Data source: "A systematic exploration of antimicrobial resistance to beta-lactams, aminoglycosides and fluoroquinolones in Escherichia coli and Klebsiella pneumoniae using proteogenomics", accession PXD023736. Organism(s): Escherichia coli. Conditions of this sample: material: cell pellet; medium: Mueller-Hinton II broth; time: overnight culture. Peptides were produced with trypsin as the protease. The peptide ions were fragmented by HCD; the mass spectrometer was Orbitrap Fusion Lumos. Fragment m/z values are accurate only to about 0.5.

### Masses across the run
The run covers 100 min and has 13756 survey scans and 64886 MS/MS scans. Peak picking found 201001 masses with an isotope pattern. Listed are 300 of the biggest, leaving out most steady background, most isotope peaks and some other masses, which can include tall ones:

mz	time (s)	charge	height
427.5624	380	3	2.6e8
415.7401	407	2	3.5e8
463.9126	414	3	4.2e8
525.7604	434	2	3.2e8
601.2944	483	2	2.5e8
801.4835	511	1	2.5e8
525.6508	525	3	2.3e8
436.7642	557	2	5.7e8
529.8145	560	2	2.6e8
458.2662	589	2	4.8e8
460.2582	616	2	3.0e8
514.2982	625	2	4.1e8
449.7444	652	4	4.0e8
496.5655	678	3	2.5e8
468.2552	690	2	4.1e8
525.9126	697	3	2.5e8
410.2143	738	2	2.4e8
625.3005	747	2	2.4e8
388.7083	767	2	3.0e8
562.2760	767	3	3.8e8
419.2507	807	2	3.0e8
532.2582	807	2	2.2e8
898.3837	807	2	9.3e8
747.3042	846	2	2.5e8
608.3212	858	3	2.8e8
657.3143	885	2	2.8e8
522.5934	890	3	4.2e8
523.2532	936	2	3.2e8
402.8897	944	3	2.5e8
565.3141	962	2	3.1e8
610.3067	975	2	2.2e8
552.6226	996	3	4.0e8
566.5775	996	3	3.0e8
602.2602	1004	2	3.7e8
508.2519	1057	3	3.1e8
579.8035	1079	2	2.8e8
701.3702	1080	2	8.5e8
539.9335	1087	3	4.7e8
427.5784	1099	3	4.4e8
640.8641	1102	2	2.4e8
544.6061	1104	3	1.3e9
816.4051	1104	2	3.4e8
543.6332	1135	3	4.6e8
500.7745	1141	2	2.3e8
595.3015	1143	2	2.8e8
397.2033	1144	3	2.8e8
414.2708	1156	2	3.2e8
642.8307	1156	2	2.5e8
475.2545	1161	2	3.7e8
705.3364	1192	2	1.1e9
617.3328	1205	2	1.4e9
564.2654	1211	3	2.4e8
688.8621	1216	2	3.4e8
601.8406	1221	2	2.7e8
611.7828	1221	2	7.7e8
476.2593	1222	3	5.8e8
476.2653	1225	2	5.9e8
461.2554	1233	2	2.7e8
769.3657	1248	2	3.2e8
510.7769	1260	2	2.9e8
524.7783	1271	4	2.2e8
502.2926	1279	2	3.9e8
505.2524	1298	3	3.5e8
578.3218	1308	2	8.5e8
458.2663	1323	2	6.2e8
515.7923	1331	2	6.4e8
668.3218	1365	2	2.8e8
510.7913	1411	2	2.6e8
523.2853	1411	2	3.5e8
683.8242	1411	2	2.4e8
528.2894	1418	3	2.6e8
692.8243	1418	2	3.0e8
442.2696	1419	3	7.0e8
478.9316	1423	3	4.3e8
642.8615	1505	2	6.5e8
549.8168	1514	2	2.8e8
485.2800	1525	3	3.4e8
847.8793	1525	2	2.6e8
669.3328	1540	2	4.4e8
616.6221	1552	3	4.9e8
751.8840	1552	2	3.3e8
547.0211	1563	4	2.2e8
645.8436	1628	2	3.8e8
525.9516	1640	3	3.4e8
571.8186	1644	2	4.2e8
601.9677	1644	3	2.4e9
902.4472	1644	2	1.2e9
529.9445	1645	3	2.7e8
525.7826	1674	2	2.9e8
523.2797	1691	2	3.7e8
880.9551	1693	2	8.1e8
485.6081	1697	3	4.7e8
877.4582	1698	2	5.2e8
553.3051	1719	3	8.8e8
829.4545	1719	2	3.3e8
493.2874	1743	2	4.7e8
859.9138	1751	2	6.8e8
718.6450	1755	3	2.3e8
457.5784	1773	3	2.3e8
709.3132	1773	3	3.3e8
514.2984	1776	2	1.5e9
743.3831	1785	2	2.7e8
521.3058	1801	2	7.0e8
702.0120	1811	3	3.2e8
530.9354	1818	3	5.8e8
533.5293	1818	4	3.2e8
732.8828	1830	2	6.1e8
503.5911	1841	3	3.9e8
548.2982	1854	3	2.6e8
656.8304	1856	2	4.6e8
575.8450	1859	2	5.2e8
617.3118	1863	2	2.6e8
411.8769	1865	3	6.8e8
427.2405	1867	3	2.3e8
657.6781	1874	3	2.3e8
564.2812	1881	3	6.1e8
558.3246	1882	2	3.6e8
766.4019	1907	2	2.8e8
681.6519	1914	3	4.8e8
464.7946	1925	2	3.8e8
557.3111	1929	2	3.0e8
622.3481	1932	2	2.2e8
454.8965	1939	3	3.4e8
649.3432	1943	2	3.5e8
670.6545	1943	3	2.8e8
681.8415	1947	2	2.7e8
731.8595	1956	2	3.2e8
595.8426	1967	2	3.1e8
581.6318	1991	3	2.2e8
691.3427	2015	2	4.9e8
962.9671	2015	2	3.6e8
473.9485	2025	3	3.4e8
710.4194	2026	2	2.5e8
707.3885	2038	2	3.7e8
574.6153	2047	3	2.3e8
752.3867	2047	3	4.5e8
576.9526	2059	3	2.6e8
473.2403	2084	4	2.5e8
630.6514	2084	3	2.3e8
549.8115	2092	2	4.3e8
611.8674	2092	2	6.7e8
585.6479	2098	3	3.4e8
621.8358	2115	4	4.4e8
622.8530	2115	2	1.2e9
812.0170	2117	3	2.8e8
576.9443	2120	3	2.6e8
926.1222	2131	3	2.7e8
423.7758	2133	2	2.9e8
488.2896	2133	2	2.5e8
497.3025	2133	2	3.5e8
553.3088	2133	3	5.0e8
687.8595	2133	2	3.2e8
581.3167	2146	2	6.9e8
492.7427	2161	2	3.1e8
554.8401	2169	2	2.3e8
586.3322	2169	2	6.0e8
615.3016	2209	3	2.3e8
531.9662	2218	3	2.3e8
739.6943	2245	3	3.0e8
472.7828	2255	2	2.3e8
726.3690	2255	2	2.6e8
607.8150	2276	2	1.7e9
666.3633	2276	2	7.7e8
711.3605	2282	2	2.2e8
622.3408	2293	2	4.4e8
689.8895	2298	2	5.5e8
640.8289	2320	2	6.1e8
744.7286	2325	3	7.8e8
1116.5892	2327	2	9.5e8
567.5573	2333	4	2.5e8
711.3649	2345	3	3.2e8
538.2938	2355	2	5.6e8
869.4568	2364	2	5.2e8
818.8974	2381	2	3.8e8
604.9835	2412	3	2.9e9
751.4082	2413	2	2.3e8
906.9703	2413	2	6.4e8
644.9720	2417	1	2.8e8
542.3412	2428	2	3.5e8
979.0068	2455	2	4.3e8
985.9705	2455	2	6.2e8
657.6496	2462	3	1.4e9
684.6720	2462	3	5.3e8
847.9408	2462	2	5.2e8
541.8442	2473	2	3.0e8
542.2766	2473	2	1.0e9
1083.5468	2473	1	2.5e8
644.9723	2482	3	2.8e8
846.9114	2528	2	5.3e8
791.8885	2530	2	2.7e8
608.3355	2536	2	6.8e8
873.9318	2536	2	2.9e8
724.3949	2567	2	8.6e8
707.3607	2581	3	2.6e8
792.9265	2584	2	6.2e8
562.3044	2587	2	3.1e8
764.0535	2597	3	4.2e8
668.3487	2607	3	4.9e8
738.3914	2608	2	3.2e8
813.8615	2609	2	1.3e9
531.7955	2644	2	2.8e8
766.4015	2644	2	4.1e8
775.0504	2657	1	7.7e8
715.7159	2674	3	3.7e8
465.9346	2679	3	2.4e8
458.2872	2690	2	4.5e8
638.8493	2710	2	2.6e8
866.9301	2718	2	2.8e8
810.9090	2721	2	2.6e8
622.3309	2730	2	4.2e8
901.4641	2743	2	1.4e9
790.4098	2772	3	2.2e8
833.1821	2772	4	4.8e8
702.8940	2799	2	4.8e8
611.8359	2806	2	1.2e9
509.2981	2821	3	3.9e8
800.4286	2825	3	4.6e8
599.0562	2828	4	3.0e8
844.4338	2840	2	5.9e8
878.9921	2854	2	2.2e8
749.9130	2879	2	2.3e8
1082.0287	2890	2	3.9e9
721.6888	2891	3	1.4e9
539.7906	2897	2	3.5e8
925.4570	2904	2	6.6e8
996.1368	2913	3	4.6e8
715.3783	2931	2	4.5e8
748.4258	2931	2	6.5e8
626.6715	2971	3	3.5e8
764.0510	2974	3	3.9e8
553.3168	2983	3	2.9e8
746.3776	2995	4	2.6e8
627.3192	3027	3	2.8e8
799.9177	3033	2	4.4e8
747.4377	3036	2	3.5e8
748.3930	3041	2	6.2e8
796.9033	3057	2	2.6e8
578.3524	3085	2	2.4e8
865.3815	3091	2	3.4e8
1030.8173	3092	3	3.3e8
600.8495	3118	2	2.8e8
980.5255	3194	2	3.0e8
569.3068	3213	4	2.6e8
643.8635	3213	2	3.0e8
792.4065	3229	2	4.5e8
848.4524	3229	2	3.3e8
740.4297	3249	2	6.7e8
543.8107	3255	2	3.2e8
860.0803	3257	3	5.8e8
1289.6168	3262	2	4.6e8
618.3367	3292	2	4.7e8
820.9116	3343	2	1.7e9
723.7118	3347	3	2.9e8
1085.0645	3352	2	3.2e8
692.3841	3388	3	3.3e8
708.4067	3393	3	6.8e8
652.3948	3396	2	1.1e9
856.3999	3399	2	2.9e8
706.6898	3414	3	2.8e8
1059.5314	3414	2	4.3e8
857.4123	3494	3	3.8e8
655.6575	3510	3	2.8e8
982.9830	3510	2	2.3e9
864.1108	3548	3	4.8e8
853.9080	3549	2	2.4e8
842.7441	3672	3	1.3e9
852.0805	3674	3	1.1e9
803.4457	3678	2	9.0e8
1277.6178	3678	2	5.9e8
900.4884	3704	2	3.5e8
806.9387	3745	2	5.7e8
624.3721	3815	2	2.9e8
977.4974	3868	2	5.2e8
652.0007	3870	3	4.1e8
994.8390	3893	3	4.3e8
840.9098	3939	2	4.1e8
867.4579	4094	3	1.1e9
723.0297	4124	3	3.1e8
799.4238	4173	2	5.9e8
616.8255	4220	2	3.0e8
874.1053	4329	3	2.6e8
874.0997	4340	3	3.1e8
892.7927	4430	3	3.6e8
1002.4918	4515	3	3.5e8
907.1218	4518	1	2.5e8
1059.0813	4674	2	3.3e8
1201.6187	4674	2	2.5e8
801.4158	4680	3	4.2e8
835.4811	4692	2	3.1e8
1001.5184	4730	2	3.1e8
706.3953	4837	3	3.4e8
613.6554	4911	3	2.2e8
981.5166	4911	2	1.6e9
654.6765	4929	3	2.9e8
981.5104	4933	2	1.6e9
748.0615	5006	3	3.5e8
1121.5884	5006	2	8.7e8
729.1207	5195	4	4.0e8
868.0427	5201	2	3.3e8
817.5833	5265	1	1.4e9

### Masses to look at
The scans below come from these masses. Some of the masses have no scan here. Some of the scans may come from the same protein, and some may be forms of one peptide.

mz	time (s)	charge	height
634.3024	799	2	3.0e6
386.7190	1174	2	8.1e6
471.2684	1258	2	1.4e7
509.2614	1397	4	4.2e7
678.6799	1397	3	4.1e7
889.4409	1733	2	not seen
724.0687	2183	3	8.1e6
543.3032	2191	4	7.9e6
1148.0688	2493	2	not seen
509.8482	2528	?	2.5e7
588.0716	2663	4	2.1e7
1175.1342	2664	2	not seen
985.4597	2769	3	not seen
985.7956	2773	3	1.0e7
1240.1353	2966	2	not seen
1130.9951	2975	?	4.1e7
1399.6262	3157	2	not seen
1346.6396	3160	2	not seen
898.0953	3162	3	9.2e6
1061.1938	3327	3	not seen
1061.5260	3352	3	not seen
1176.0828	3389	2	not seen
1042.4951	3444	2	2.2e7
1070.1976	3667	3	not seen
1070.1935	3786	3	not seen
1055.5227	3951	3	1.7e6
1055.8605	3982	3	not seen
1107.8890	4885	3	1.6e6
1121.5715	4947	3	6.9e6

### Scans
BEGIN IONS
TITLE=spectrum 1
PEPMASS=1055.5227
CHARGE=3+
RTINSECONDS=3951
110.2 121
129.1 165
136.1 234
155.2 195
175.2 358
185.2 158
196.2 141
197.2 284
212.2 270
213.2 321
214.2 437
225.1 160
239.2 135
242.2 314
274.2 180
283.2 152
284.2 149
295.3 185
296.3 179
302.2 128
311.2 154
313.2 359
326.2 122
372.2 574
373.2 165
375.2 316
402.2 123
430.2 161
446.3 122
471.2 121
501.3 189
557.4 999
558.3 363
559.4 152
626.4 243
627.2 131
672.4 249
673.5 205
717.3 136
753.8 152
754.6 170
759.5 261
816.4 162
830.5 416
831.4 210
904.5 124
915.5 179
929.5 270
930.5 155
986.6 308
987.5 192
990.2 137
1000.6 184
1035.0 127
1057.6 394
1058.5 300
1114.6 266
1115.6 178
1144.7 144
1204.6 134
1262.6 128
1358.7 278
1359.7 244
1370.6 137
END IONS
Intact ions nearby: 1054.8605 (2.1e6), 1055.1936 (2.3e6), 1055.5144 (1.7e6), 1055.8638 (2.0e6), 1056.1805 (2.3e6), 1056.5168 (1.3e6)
Fragment ions:
175.2 → y1
375.2 → y3
446.3 → y4
559.4 → y5
816.4 → y7
915.5 → y8
986.6 → y9
1114.6 → y10
626.4 → y11(2+)
904.5 → y17(2+)
225.1 → b2
372.2 → b3
471.2 → b4
717.3 → b6-18
197.2 → a2
110.2 → Imm-H
136.1 → Imm-Y
373.2 → b3 M+1
987.5 → y9 M+1
1115.6 → y10 M+1
What it could be:
1. (-17.03)-QIM(+15.99)VYTHDSIGLGEDGPTHQAVEQLASLR [90%]
Source protein: Transketolase 2 (tktB, P33570)

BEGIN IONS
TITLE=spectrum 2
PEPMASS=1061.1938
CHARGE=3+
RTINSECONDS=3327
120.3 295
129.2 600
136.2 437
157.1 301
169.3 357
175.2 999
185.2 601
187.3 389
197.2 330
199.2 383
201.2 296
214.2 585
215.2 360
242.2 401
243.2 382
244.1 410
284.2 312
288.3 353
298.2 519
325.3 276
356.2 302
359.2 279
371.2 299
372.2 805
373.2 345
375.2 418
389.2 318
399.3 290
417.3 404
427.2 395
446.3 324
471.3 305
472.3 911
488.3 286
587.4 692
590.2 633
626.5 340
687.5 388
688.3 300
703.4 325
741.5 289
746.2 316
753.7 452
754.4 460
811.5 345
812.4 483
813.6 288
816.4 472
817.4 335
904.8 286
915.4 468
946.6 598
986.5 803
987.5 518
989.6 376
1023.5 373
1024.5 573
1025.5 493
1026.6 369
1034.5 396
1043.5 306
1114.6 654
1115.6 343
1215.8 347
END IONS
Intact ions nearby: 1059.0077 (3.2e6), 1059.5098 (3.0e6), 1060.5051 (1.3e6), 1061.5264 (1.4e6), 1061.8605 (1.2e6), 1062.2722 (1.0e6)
Relative to scan 1, the neutral mass is about 17.01 Da heavier. The peaks in common include scan 1's y1, y3, y4, y7, y9, y10 and y17(2+). Shifted by that mass: scan 1's b2 to 242.2, b3 to 389.2, b4 to 488.3.
Fragment ions:
175.2 → y1
288.3 → y2
375.2 → y3
446.3 → y4
687.5 → y6
816.4 → y7
986.5 → y9
1114.6 → y10
811.5 → y15(2+)
904.8 → y17(2+)
989.6 → y19(2+)
1215.8 → y23(2+)
242.2 → b2
389.2 → b3
488.3 → b4
1034.5 → b19(2+)
157.1 → y1-18
371.2 → b3-18
214.2 → a2
915.4 → y8 or b17(2+)
136.2 → Imm-Y
987.5 → y9 M+1
1115.6 → y10 M+1
What it could be:
1. QIM(+15.99)VYTHDSIGLGEDGPTHQAVEQLASLR [99%]
Source protein: Transketolase 2 (tktB, P33570)

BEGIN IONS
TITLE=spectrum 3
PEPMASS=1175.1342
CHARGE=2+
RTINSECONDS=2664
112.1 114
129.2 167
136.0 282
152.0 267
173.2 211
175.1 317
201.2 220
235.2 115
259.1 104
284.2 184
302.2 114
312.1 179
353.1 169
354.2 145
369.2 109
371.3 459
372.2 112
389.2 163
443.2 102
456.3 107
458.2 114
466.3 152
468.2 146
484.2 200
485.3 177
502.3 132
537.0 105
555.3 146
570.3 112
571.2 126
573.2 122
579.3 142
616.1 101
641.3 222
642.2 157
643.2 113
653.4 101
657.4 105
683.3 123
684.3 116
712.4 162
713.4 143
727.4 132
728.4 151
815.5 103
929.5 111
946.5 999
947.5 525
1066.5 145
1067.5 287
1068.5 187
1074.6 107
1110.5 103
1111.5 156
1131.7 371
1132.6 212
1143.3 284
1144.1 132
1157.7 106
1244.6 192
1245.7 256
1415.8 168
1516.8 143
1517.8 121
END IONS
Fragment ions:
175.1 → y1
371.3 → y3
485.3 → y4
641.3 → y6
712.4 → y7
946.5 → y9
1074.6 → y10
1131.7 → y11
1244.6 → y12
1415.8 → y14
1516.8 → y15
201.2 → b2
302.2 → b3
389.2 → b4
502.3 → b5
573.2 → b6
468.2 → y4-17
929.5 → y9-17
284.2 → b3-18
484.2 → b5-18
555.3 → b6-18
815.5 → b8-18
173.2 → a2
372.2 → y3 M+1
947.5 → y9 M+1
1132.6 → y11 M+1
1517.8 → y15 M+1
What it could be:
1. SLTSLAM(+15.99)LTGNLGKPHAGVNPVR [99%]
Source protein: Formate dehydrogenase H (fdhF, P07658)

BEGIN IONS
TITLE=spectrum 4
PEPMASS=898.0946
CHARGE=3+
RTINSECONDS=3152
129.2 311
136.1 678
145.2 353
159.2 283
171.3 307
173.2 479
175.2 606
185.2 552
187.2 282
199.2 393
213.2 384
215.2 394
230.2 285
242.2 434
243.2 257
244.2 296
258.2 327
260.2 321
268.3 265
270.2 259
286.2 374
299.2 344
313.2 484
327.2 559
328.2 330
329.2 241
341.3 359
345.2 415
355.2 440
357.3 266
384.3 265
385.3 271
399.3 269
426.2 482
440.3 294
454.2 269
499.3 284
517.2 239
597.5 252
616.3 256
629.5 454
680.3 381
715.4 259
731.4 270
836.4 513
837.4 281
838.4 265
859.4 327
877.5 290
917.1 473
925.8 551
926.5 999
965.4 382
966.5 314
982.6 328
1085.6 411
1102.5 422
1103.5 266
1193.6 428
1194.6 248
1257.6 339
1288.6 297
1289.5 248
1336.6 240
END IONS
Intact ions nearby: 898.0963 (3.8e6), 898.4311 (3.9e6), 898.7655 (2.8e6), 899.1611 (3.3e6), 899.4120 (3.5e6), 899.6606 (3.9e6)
Fragment ions:
175.2 → y1
680.3 → y6
836.4 → y8
965.4 → y9
1102.5 → y10
1288.6 → y12
877.5 → y16(2+)
925.8 → y17(2+)
982.6 → y18(2+)
173.2 → b2
260.2 → b3
517.2 → b6
145.2 → a2
616.3 → b7 or y11(2+)
837.4 → y8 M+1
1103.5 → y10 M+1
1289.5 → y12 M+1
What it could be:
1. TASAADVILPSTSW(+3.99)GEHEGVFTAADR [85%]
Source protein: Formate dehydrogenase H (fdhF, P07658)

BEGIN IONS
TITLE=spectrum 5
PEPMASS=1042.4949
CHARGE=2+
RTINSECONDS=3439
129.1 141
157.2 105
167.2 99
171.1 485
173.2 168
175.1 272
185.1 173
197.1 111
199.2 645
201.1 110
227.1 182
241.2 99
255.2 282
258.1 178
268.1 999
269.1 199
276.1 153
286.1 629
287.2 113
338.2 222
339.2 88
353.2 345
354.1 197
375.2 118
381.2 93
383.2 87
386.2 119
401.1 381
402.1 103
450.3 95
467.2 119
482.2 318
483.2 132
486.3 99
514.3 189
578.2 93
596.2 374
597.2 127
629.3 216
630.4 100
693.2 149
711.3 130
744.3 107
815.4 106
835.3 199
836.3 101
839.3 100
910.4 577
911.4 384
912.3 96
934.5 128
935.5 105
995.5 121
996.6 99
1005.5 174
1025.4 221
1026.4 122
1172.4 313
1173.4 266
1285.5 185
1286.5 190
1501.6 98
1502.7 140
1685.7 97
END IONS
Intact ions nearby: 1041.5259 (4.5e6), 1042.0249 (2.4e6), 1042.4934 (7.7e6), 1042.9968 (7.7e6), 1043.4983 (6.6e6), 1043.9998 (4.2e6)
Fragment ions:
175.1 → y1
338.2 → y2
467.2 → y3
596.2 → y4
711.3 → y5
839.3 → y6
910.4 → y7
1025.4 → y8
1172.4 → y9
1285.5 → y10
1501.6 → y12
1685.7 → y14
199.2 → b2
286.1 → b3
157.2 → y1-18
578.2 → y4-18
693.2 → y5-18
268.1 → b3-18
381.2 → b4-18
171.1 → a2
258.1 → a3
597.2 → y4 M+1
911.4 → y7 M+1
1026.4 → y8 M+1
1173.4 → y9 M+1
What it could be:
1. VVSLPSTDIFDAQDEEYR [99%]
Source protein: Transketolase 2 (tktB, P33570)

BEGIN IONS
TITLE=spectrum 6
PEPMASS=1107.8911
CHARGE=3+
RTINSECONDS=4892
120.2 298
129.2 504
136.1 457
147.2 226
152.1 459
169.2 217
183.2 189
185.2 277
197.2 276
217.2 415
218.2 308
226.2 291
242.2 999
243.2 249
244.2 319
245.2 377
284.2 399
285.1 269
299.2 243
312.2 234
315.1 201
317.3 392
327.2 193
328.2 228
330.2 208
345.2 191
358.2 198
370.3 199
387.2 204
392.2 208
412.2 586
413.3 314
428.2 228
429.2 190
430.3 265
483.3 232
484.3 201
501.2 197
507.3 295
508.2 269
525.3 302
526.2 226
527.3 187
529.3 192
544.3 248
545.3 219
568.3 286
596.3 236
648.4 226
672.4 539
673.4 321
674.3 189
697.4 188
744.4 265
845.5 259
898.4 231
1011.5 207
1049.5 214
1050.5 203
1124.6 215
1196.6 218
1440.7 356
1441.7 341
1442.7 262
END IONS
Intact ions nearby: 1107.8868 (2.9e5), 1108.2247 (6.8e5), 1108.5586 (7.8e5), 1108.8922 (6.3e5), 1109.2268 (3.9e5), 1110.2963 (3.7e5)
Fragment ions:
147.2 → y1
317.3 → y3
430.3 → y4
544.3 → y5
744.4 → y7
845.5 → y8
1049.5 → y10
525.3 → y10(2+)
1196.6 → y11
1440.7 → y13
242.2 → b3
299.2 → y3-18
412.2 → y4-18
370.3 → a5
129.2 → b2 or y1-18
672.4 → y18(3+) or y12(2+)
120.2 → Imm-F
136.1 → Imm-Y
1441.7 → y13 M+1
What it could be:
1. GAIVGM(+15.99)TGYGESAPADKLFPFFGFTAENIVAK [90%]
Source protein: Transketolase 2 (tktB, P33570)

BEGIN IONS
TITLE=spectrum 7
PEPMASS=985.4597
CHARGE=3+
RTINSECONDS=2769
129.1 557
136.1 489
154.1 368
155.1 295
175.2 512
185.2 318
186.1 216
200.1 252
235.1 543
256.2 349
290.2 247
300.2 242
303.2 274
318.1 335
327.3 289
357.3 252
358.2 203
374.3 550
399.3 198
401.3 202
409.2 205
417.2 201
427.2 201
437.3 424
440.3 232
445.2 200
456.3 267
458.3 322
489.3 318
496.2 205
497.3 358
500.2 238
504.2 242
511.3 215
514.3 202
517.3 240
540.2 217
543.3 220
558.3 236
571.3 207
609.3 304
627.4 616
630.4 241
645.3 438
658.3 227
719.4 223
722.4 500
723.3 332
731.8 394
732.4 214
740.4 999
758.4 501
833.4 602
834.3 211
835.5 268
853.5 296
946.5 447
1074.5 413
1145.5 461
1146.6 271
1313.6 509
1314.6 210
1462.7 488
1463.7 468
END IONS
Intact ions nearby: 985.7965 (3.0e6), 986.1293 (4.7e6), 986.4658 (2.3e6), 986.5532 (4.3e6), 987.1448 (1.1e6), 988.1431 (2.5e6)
Fragment ions:
175.2 → y1
303.2 → y2
374.3 → y3
489.3 → y4
719.4 → y6
833.4 → y7
417.2 → y7(2+)
946.5 → y8
1074.5 → y9
1145.5 → y10
1462.7 → y13
235.1 → b2
357.3 → y3-17
136.1 → Imm-Y
834.3 → y7 M+1
1146.6 → y10 M+1
1463.7 → y13 M+1
What it could be:
1. SM(+15.99)TGNC(+57.02)AALAALADEPGYAQINTEDAKR [90%]
Source protein: Formate dehydrogenase H (fdhF, P07658)

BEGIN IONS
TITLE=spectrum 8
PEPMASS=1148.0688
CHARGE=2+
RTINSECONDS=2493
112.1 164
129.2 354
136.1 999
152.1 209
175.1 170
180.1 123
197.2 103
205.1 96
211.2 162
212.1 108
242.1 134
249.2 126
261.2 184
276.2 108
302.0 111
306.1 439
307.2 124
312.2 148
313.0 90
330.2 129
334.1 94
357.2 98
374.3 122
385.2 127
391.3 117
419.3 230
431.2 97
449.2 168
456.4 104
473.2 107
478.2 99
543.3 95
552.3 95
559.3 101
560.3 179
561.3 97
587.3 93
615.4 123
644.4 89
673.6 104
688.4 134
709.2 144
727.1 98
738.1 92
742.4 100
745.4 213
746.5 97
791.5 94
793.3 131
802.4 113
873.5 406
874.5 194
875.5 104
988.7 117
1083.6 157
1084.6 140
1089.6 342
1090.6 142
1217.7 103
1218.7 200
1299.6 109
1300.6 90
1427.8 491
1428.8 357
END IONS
Fragment ions:
473.2 → y4
560.3 → y5
802.4 → y7
873.5 → y8
1089.6 → y10
1217.7 → y11
1427.8 → y13
306.1 → b3
419.3 → b4
129.2 → y1-18
456.4 → y4-17
543.3 → y5-17
391.3 → a4
136.1 → Imm-Y
874.5 → y8 M+1
1090.6 → y10 M+1
1428.8 → y13 M+1
What it could be:
1. AAYIM(+15.99)GEDPLQTDAELSAVRK selected as M+1 [95%]
Source protein: Formate dehydrogenase H (fdhF, P07658)

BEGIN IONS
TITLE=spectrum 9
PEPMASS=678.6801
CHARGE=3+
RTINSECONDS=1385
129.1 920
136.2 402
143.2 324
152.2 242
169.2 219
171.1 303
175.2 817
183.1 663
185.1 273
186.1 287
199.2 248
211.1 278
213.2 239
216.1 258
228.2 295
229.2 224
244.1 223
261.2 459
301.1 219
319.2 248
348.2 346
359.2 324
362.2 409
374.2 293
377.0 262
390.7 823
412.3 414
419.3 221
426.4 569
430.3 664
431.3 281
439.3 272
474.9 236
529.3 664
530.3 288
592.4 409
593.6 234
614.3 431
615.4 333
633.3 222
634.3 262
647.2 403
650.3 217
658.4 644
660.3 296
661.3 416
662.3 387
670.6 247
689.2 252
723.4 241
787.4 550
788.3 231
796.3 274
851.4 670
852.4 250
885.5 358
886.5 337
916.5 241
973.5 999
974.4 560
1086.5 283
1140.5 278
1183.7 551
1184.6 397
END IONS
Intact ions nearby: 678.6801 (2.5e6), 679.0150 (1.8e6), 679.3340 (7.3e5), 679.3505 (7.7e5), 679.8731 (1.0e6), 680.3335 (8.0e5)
Fragment ions:
175.2 → y1
359.2 → y3
430.3 → y4
529.3 → y5
658.4 → y6
787.4 → y7
916.5 → y8
973.5 → y9
1086.5 → y10
1183.7 → y11
592.4 → y11(2+)
723.4 → b7
362.2 → b7(2+)
390.7 → b8(2+)
851.4 → b9
426.4 → b9(2+)
474.9 → b10(2+)
689.2 → b14(2+)
412.3 → y4-18
129.1 → b2 or b3(2+)
530.3 → y5 M+1
788.3 → y7 M+1
852.4 → b9 M+1
974.4 → y9 M+1
1184.6 → y11 M+1
What it could be:
1. AGKEEAHGAPLGEEEVALAR [99%]
Source protein: Transketolase 2 (tktB, P33570)

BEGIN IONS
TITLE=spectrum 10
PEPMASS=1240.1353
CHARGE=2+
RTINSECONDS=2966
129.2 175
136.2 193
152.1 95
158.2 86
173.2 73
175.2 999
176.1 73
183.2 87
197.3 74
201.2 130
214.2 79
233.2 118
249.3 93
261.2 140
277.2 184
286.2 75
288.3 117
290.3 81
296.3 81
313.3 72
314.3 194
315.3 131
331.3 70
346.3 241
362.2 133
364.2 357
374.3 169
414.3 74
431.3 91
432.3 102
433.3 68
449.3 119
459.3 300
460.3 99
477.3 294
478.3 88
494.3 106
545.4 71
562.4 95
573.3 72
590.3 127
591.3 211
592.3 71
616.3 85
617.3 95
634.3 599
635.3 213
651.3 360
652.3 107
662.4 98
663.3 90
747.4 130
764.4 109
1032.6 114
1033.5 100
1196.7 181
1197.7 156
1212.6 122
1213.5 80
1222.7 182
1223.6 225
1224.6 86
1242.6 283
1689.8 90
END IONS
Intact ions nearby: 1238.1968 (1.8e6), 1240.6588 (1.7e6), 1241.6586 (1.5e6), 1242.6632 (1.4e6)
Fragment ions:
175.2 → y1
288.3 → y2
662.4 → y6
1032.6 → y10
158.2 → y1-17
214.2 → a2
313.3 → a3
136.2 → Imm-Y
What it could be:
1. KIVEGYTPESVEDITGVSASEIR [60%]
2. LQAFKFQLRPGGQQEC(+57.02)EMRR [10%]
Different peptides fit this precursor.
Source protein: Formate dehydrogenase H (fdhF, P07658), if the peptide is right

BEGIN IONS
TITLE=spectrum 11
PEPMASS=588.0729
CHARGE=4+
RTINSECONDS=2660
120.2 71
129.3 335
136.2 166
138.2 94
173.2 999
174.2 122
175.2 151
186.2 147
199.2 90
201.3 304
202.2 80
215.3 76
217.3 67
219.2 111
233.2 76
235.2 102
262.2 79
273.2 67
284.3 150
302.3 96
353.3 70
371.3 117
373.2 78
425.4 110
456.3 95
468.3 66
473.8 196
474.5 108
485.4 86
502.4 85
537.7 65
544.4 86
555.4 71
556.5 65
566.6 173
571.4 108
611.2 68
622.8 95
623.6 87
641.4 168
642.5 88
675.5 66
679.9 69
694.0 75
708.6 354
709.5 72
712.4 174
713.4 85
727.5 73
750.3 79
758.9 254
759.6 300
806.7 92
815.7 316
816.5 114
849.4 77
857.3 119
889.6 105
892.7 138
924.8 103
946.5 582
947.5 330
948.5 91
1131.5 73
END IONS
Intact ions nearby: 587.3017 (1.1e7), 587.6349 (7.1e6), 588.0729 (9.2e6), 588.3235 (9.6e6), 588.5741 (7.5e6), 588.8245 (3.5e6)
Same neutral mass as scan 3, at another charge and at about the same time. The peaks in common include that scan's b3, b5, y1, y3, y4, y6, y7 and y9.
Fragment ions:
175.2 → y1
371.3 → y3
485.4 → y4
641.4 → y6
712.4 → y7
849.4 → y8
425.4 → y8(2+)
946.5 → y9
473.8 → y9(2+)
566.6 → y11(2+)
679.9 → y13(2+)
708.6 → y14(2+)
758.9 → y15(2+)
815.7 → y16(2+)
924.8 → y18(2+)
201.3 → b2
302.3 → b3
502.4 → b5
353.3 → y3-18
468.3 → y4-17
806.7 → y16-18(2+)
555.4 → b6-18
173.2 → a2
544.4 → b11-18(2+) or y16(3+)
622.8 → y12(2+) or b19(3+)
642.5 → y6 M+1
713.4 → y7 M+1
947.5 → y9 M+1
What it could be:
1. SLTSLAM(+15.99)LTGNLGKPHAGVNPVR [99%]
Source protein: Formate dehydrogenase H (fdhF, P07658)

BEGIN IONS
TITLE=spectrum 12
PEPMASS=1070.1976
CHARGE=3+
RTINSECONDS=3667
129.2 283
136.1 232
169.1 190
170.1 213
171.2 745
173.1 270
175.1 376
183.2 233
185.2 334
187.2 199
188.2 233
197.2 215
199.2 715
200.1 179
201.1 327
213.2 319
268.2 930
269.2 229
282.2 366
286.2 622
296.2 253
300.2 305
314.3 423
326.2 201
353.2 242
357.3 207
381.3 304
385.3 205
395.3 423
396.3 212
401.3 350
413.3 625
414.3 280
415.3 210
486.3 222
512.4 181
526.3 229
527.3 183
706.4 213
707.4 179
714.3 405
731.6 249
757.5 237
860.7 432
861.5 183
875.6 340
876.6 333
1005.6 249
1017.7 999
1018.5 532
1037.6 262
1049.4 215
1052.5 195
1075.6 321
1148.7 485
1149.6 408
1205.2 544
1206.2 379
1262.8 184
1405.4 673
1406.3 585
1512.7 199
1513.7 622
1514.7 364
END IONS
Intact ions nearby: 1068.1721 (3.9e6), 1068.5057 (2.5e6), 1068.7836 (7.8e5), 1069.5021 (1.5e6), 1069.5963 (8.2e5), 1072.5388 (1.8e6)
Fragment ions:
175.1 → y1
714.3 → y7
731.6 → y13(2+)
860.7 → y15(2+)
1017.7 → y18(2+)
1148.7 → y20(2+)
1205.2 → y21(2+)
1262.8 → y22(2+)
1405.4 → y25(2+)
199.2 → b2
286.2 → b3
512.4 → y5-18
268.2 → b3-18
381.3 → b4-18
171.2 → a2
136.1 → Imm-Y
What it could be:
1. VVSLPSTDIFDAQDEEYRESVLPSNVAAR selected as M+1 [35%]
Source protein: Transketolase 2 (tktB, P33570), if the peptide is right

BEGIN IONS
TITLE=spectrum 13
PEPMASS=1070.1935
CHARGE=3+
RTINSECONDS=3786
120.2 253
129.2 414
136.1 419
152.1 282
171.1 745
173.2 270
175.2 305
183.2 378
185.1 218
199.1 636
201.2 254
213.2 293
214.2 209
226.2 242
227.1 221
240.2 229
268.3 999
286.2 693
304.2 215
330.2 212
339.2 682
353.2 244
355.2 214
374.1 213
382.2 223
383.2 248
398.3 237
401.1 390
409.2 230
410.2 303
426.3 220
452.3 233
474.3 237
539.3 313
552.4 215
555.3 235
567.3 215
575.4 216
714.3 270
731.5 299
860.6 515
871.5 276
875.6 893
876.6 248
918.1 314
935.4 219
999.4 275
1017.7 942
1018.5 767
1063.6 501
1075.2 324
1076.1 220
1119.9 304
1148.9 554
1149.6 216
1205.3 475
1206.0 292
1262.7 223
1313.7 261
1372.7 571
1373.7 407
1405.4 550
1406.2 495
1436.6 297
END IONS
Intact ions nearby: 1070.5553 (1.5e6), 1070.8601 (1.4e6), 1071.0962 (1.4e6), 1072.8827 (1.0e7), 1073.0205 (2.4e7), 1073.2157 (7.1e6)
Fragment ions:
175.2 → y1
714.3 → y7
731.5 → y13(2+)
860.6 → y15(2+)
918.1 → y16(2+)
1017.7 → y18(2+)
1075.2 → y19(2+)
1148.9 → y20(2+)
1205.3 → y21(2+)
1262.7 → y22(2+)
1405.4 → y25(2+)
199.1 → b2
286.2 → b3
398.3 → y4-18
268.3 → b3-18
171.1 → a2
555.3 → a6
120.2 → Imm-F
136.1 → Imm-Y
What it could be:
1. VVSLPSTDIFDAQDEEYRESVLPSNVAAR selected as M+1 [35%]
2. VVSLPSTDIFDAQ(+0.98)DEEYRESVLPSNVAAR [35%]
Source protein: Transketolase 2 (tktB, P33570), if the peptide is right

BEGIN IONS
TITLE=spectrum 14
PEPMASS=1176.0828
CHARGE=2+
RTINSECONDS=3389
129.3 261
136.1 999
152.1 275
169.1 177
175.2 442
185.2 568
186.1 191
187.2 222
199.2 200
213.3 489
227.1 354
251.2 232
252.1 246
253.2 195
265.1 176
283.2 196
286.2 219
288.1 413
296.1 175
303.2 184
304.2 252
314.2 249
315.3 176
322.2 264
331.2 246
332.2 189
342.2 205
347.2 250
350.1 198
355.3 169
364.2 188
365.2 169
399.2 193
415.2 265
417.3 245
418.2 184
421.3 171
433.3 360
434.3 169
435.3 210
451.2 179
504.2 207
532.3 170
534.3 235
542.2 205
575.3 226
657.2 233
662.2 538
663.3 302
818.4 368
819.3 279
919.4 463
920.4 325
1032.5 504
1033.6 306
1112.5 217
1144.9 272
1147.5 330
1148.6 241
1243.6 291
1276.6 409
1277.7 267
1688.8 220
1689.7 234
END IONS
Fragment ions:
175.2 → y1
288.1 → y2
417.3 → y3
504.2 → y4
575.3 → y5
662.2 → y6
818.4 → y8
919.4 → y9
1032.5 → y10
1147.5 → y11
1276.6 → y12
1688.8 → y16
213.3 → b2
342.2 → b3
399.2 → b4
185.2 → a2
314.2 → a3
534.3 → a5
136.1 → Imm-Y
920.4 → y9 M+1
1033.6 → y10 M+1
1148.6 → y11 M+1
1277.7 → y12 M+1
What it could be:
1. IVEGYTPESVEDITGVSASEIR [99%]
Source protein: Formate dehydrogenase H (fdhF, P07658)

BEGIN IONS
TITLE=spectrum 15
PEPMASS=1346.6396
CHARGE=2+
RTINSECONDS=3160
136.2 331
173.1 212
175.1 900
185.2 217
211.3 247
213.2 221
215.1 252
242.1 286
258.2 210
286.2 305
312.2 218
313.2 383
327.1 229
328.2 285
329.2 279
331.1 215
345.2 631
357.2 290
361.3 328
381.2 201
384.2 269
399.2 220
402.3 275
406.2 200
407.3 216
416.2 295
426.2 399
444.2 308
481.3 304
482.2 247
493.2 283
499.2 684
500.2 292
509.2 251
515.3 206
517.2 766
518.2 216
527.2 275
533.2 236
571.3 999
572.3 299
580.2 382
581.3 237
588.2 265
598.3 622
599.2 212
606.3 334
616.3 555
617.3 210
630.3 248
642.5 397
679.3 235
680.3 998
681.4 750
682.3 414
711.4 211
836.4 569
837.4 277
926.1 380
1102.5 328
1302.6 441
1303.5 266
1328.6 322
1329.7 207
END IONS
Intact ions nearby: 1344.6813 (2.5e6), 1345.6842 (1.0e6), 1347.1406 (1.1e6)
Fragment ions:
175.1 → y1
361.3 → y3
533.2 → y5
680.3 → y6
836.4 → y8
1102.5 → y10
926.1 → y17(2+)
173.1 → b2
331.1 → b4
402.3 → b5
517.2 → b6
616.3 → b7
515.3 → y5-18
242.1 → b3-18
313.2 → b4-18
384.2 → b5-18
499.2 → b6-18
598.3 → b7-18
711.4 → b8-18
588.2 → a7
500.2 → b6-18 M+1
518.2 → b6 M+1
599.2 → b7-18 M+1
617.3 → b7 M+1
837.4 → y8 M+1
What it could be:
1. TASAADVILPSTSW(+3.99)GEHEGVFTAADR [35%]
Source protein: Formate dehydrogenase H (fdhF, P07658), if the peptide is right

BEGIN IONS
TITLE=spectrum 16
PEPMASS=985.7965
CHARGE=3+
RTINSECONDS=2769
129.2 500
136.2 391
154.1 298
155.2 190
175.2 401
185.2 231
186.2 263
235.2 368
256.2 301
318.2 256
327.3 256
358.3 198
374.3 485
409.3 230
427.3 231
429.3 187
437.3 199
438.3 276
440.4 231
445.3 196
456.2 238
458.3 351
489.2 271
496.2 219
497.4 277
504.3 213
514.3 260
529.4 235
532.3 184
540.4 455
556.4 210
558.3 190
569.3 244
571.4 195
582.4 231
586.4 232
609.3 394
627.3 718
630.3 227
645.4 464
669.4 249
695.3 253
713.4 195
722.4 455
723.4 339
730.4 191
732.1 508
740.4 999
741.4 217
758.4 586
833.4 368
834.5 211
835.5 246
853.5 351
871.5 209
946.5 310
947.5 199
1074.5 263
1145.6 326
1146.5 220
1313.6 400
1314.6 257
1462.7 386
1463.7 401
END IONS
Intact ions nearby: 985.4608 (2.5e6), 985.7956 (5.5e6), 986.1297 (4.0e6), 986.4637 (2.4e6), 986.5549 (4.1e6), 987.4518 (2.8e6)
Fragment ions:
175.2 → y1
374.3 → y3
489.2 → y4
833.4 → y7
946.5 → y8
1074.5 → y9
1145.6 → y10
1462.7 → y13
732.1 → y13(2+)
235.2 → b2
497.4 → b10(2+)
136.2 → Imm-Y
834.5 → y7 M+1
947.5 → y8 M+1
1146.5 → y10 M+1
1463.7 → y13 M+1
What it could be:
1. SM(+15.99)TGNC(+57.02)AALAALADEPGYAQINTEDAKR selected as M+1 [85%]
Source protein: Formate dehydrogenase H (fdhF, P07658)

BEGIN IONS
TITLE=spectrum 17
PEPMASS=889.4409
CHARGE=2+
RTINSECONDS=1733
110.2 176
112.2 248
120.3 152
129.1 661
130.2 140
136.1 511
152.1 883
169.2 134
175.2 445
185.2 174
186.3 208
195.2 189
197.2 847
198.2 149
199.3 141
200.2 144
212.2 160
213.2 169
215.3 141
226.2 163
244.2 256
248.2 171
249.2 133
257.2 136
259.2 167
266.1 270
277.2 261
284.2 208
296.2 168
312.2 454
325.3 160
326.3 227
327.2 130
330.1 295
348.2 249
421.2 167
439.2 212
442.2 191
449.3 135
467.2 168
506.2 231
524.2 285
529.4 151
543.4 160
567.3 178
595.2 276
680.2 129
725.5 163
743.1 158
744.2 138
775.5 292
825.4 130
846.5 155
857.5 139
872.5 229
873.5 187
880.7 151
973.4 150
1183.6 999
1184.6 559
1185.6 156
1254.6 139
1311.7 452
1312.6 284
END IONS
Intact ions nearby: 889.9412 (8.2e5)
Compared with scan 9, this peptide measures about 256.15 Da lighter. Shared peaks include scan 9's y1, y5 and y11. Moved by the same mass: scan 9's b7 to 467.2 (b4 here), b9 to 595.2 (b6 here).
Fragment ions:
175.2 → y1
529.4 → y5
1183.6 → y11
1254.6 → y12
1311.7 → y13
259.2 → b2
330.1 → b3
467.2 → b4
524.2 → b5
595.2 → b6
312.2 → b3-18
449.3 → b4-18
506.2 → b5-18
439.2 → a4
567.3 → a6
973.4 → y9 or b10-18
880.7 → prec-18(2+)
1184.6 → y11 M+1
1312.6 → y13 M+1
What it could be:
1. EEAHGAPLGEEEVALAR [99%]
Source protein: Transketolase 2 (tktB, P33570)

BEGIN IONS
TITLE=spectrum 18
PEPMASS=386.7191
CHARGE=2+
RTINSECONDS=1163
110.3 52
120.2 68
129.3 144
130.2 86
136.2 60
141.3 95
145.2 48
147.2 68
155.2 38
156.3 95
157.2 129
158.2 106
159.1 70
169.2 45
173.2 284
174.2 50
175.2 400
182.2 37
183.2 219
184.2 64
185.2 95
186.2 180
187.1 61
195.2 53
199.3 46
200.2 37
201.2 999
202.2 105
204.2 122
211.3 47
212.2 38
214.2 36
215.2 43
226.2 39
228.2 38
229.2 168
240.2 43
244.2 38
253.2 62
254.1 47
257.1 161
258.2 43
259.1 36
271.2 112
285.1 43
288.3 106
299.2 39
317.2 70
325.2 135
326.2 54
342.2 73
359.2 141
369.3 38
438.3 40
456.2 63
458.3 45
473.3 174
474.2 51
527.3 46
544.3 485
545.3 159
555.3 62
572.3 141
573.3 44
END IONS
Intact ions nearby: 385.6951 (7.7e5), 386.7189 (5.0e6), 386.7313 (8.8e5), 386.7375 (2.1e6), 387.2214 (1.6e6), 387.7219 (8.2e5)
Fragment ions:
175.2 → y1
288.3 → y2
359.2 → y3
473.3 → y4
544.3 → y5
229.2 → b2
157.2 → y1-18
271.2 → y2-17
201.2 → a2
474.2 → y4 M+1
545.3 → y5 M+1
What it could be:
1. DLANAIR [90%]
Source protein: Transketolase 2 (tktB, P33570)

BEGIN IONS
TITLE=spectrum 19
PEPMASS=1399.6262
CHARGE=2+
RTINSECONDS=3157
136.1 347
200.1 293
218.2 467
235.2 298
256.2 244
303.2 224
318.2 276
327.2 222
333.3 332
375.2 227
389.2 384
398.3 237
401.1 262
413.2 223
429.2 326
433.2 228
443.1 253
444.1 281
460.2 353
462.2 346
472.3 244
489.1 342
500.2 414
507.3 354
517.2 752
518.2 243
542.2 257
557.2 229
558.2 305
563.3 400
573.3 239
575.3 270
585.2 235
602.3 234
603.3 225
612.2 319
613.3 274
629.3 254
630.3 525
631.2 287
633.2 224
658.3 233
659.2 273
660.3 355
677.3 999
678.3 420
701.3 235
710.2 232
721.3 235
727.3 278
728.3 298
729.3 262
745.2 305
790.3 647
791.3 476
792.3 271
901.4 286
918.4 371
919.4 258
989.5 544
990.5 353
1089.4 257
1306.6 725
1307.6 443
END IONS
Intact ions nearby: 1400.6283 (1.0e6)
Relative to scan 7, this peptide measures about 156.12 Da lighter. Shared peaks include that scan's b2. Moved by the same mass: that scan's y3 to 218.2 (y2 here), y4 to 333.3 (y3 here), y6 to 563.3 (y5 here), y7 to 677.3 (y6 here), y8 to 790.3 (y7 here).
Fragment ions:
218.2 → y2
333.3 → y3
462.2 → y4
563.3 → y5
677.3 → y6
790.3 → y7
918.4 → y8
989.5 → y9
1306.6 → y12
235.2 → b2
507.3 → b5
200.1 → y2-18
444.1 → y4-18
901.4 → y8-17
318.2 → b3-18
375.2 → b4-18
489.1 → b5-18
721.3 → b7-17
710.2 → a7
136.1 → Imm-Y
678.3 → y6 M+1
919.4 → y8 M+1
990.5 → y9 M+1
1307.6 → y12 M+1
What it could be:
1. SM(+15.99)TGNC(+57.02)AALAALADEPGYAQINTEDAK [90%]
Source protein: Formate dehydrogenase H (fdhF, P07658)

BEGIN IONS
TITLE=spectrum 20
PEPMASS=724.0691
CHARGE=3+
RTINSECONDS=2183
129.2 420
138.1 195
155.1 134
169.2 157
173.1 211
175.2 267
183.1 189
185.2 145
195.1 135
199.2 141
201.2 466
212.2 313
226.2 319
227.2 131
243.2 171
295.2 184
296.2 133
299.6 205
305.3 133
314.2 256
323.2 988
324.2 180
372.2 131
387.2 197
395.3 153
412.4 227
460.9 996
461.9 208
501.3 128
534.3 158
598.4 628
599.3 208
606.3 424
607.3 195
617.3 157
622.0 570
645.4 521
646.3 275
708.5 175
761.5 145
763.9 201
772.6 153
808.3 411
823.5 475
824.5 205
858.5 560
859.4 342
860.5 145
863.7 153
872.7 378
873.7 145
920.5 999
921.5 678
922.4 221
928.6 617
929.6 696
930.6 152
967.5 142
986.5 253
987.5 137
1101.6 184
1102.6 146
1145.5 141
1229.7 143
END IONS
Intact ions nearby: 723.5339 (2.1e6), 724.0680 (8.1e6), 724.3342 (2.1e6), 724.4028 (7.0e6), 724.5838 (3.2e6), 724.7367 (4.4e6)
Fragment ions:
175.2 → y1
761.5 → y6
858.5 → y7
986.5 → y8
1101.6 → y9
1229.7 → y10
708.5 → y12(2+)
772.6 → y13(2+)
808.3 → y14(2+)
872.7 → y15(2+)
201.2 → b2
314.2 → b3
863.7 → y15-18(2+)
183.1 → b2-18
173.1 → a2
859.4 → y7 M+1
987.5 → y8 M+1
1102.6 → y9 M+1
What it could be:
1. EAILEAQSVKDKPSLIIC(+57.02)R [99%]
Source protein: Transketolase 2 (tktB, P33570)

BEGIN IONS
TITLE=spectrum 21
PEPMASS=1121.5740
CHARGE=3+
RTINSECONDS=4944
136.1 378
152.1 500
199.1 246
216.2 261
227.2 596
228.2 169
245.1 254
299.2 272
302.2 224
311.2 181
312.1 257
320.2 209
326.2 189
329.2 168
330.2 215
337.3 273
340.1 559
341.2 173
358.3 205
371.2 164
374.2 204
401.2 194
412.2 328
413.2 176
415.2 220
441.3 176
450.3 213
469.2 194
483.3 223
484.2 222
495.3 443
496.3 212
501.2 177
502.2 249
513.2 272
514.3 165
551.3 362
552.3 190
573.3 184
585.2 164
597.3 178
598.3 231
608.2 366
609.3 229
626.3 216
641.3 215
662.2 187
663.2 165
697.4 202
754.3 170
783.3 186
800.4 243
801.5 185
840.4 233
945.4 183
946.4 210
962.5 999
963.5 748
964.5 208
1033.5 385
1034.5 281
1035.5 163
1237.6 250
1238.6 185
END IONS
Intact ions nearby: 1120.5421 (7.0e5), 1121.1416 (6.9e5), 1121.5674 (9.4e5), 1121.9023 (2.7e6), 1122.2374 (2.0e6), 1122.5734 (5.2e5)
Fragment ions:
450.3 → y3
551.3 → y4
962.5 → y8
1033.5 → y9
401.2 → b4
502.2 → b5
800.4 → b8
320.2 → y2-17
597.3 → b6-18
783.3 → b8-17
946.4 → b9-17
136.1 → Imm-Y
1034.5 → y9 M+1
What it could be:
1. ASQNTLNAYGPM(+15.99)LPELLGGSADLAPSNLTIW(+3.99)K [30%]
Source protein: Transketolase 2 (tktB, P33570), if the peptide is right

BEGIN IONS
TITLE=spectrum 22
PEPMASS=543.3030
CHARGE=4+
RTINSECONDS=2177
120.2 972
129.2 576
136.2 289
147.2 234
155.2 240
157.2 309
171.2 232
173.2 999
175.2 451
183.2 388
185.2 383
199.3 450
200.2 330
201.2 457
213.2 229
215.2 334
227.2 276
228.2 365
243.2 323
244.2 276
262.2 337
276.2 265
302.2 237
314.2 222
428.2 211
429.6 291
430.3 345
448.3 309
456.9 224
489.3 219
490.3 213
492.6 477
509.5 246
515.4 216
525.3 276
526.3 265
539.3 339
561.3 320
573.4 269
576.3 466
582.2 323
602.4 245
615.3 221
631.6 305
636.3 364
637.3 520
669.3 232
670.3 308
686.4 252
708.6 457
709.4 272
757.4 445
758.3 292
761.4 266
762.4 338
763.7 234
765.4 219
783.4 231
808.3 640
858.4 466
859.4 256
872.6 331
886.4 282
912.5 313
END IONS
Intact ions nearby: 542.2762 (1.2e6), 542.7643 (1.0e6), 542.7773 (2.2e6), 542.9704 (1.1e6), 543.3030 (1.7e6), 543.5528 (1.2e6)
Same neutral mass as scan 20, at another charge and at about the same time. Shared peaks include scan 20's b2, b3, y1, y6, y7, y12(2+), y14(2+) and y15(2+).
Fragment ions:
175.2 → y1
448.3 → y3
561.3 → y4
761.4 → y6
858.4 → y7
615.3 → y10(2+)
708.6 → y12(2+)
808.3 → y14(2+)
872.6 → y15(2+)
582.2 → y15(3+)
201.2 → b2
314.2 → b3
157.2 → y1-18
763.7 → y13-18(2+)
173.2 → a2
859.4 → y7 M+1
What it could be:
1. EAILEAQSVKDKPSLIIC(+57.02)R [99%]
Source protein: Transketolase 2 (tktB, P33570)

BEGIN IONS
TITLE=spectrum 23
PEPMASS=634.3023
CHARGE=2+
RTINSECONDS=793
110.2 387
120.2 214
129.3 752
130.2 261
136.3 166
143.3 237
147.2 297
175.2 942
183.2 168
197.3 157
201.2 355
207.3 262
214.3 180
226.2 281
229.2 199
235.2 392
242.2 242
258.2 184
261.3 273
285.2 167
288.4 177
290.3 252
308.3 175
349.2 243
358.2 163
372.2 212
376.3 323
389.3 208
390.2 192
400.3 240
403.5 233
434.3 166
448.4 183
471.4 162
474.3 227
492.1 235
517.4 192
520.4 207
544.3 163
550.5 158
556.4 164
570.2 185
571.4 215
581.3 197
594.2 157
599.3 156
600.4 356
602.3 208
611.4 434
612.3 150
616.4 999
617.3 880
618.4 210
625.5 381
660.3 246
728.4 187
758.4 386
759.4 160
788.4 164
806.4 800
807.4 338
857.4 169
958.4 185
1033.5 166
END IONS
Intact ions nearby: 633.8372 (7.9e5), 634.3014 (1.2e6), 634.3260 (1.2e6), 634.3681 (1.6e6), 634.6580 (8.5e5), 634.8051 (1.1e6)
Fragment ions:
147.2 → y1
581.3 → y4
806.4 → y6
1033.5 → y9
517.4 → y9(2+)
235.2 → b2
349.2 → b4
129.3 → y1-18
258.2 → y2-18
448.4 → y3-18
120.2 → a1
207.3 → a2
625.5 → prec-18(2+)
807.4 → y6 M+1
What it could be:
1. M(+15.99)SGGLPKDW(+3.99)EK [90%]
Source protein: Transketolase 2 (tktB, P33570)

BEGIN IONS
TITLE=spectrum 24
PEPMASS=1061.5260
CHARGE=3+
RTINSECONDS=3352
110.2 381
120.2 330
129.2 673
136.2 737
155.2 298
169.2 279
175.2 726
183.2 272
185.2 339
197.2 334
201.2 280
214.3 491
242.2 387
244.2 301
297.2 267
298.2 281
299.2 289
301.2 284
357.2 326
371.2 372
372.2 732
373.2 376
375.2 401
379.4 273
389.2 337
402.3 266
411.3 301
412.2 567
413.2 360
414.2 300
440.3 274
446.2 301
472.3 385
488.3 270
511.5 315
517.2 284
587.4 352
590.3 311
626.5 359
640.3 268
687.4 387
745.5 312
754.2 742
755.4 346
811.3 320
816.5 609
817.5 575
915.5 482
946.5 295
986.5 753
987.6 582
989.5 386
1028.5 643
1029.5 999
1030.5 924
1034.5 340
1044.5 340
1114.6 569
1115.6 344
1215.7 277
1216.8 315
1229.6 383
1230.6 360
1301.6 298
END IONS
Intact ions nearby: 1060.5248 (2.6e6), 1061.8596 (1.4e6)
Fragment ions:
175.2 → y1
375.2 → y3
446.2 → y4
687.4 → y6
816.5 → y7
915.5 → y8
986.5 → y9
1114.6 → y10
626.5 → y11(2+)
754.2 → y14(2+)
811.3 → y15(2+)
989.5 → y19(2+)
1215.7 → y23(2+)
242.2 → b2
389.2 → b3
488.3 → b4
1034.5 → b19(2+)
110.2 → Imm-H
136.2 → Imm-Y
987.6 → y9 M+1
1115.6 → y10 M+1
What it could be:
1. QIM(+15.99)VYTHDSIGLGEDGPTHQAVEQLASLR selected as M+1 [99%]
Source protein: Transketolase 2 (tktB, P33570)

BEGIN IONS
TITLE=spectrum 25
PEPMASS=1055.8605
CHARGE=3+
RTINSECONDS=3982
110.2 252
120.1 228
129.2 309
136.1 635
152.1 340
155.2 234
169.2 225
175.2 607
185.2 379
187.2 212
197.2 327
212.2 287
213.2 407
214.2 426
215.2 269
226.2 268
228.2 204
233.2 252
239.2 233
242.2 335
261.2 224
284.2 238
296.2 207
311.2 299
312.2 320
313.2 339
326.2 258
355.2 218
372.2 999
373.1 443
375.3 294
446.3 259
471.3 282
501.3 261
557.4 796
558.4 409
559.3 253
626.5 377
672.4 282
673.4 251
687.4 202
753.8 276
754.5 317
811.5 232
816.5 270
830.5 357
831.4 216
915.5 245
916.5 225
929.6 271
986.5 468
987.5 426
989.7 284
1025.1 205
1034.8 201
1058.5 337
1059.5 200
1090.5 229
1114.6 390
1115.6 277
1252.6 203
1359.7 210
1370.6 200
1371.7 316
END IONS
Against scan 2, the neutral mass is about 16.00 Da lighter. Shared peaks include that scan's y3, y4, y6, y7, y9, y10, y15(2+) and y19(2+).
Fragment ions:
175.2 → y1
375.3 → y3
446.3 → y4
687.4 → y6
816.5 → y7
915.5 → y8
986.5 → y9
1114.6 → y10
626.5 → y11(2+)
753.8 → y14(2+)
811.5 → y15(2+)
989.7 → y19(2+)
242.2 → b2
830.5 → b15(2+)
1090.5 → b20(2+)
355.2 → b3-18
214.2 → a2
110.2 → Imm-H
136.1 → Imm-Y
1115.6 → y10 M+1
What it could be:
1. QIMVYTHDSIGLGEDGPTHQAVEQLASLR [99%]
Source protein: Transketolase 2 (tktB, P33570)

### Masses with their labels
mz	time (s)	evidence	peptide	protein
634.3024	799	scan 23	M(+15.99)SGGLPKDW(+3.99)EK	tktB
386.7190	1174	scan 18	DLANAIR	tktB
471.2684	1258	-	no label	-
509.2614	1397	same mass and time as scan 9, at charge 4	AGKEEAHGAPLGEEEVALAR	tktB
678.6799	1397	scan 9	AGKEEAHGAPLGEEEVALAR	tktB
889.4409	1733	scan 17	EEAHGAPLGEEEVALAR	tktB
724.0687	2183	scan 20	EAILEAQSVKDKPSLIIC(+57.02)R	tktB
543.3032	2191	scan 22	EAILEAQSVKDKPSLIIC(+57.02)R	tktB
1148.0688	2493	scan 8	AAYIM(+15.99)GEDPLQTDAELSAVRK selected as M+1	fdhF
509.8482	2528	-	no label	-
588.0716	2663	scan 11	SLTSLAM(+15.99)LTGNLGKPHAGVNPVR	fdhF
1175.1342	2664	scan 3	SLTSLAM(+15.99)LTGNLGKPHAGVNPVR	fdhF
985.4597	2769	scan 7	SM(+15.99)TGNC(+57.02)AALAALADEPGYAQINTEDAKR	fdhF
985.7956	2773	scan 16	SM(+15.99)TGNC(+57.02)AALAALADEPGYAQINTEDAKR selected as M+1	fdhF
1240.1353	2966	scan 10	KIVEGYTPESVEDITGVSASEIR (uncertain)	fdhF, if the peptide is right
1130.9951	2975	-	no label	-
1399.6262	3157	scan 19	SM(+15.99)TGNC(+57.02)AALAALADEPGYAQINTEDAK	fdhF
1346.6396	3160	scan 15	TASAADVILPSTSW(+3.99)GEHEGVFTAADR (only a guess)	fdhF, if the peptide is right
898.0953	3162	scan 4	TASAADVILPSTSW(+3.99)GEHEGVFTAADR	fdhF
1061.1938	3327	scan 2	QIM(+15.99)VYTHDSIGLGEDGPTHQAVEQLASLR	tktB
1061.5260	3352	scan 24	QIM(+15.99)VYTHDSIGLGEDGPTHQAVEQLASLR selected as M+1	tktB
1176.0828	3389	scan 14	IVEGYTPESVEDITGVSASEIR	fdhF
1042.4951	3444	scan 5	VVSLPSTDIFDAQDEEYR	tktB
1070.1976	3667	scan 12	VVSLPSTDIFDAQDEEYRESVLPSNVAAR selected as M+1 (only a guess)	tktB, if the peptide is right
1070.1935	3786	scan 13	VVSLPSTDIFDAQDEEYRESVLPSNVAAR selected as M+1 (only a guess)	tktB, if the peptide is right
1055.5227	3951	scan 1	(-17.03)-QIM(+15.99)VYTHDSIGLGEDGPTHQAVEQLASLR	tktB
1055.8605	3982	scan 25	QIMVYTHDSIGLGEDGPTHQAVEQLASLR	tktB
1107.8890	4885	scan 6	GAIVGM(+15.99)TGYGESAPADKLFPFFGFTAENIVAK	tktB
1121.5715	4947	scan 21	ASQNTLNAYGPM(+15.99)LPELLGGSADLAPSNLTIW(+3.99)K (only a guess)	tktB, if the peptide is right

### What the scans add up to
- Scans 1, 2, 5, 6, 9, 17, 18, 20, 22, 23, 24 and 25: 8 peptides of Transketolase 2 (tktB, P33570). These scans cover residues 5-11, 225-243, 254-273, 328-338, 454-482, 579-596 and 626-657 of its 667 residues. Scans 12, 13 and 21 may belong here too.
- Scans 3, 4, 7, 8, 11, 14, 16 and 19: 6 peptides of Formate dehydrogenase H (fdhF, P07658). These scans cover residues 258-279, 311-333, 397-417, 435-460 and 590-617 of its 715 residues. Scans 10 and 15 may belong here too.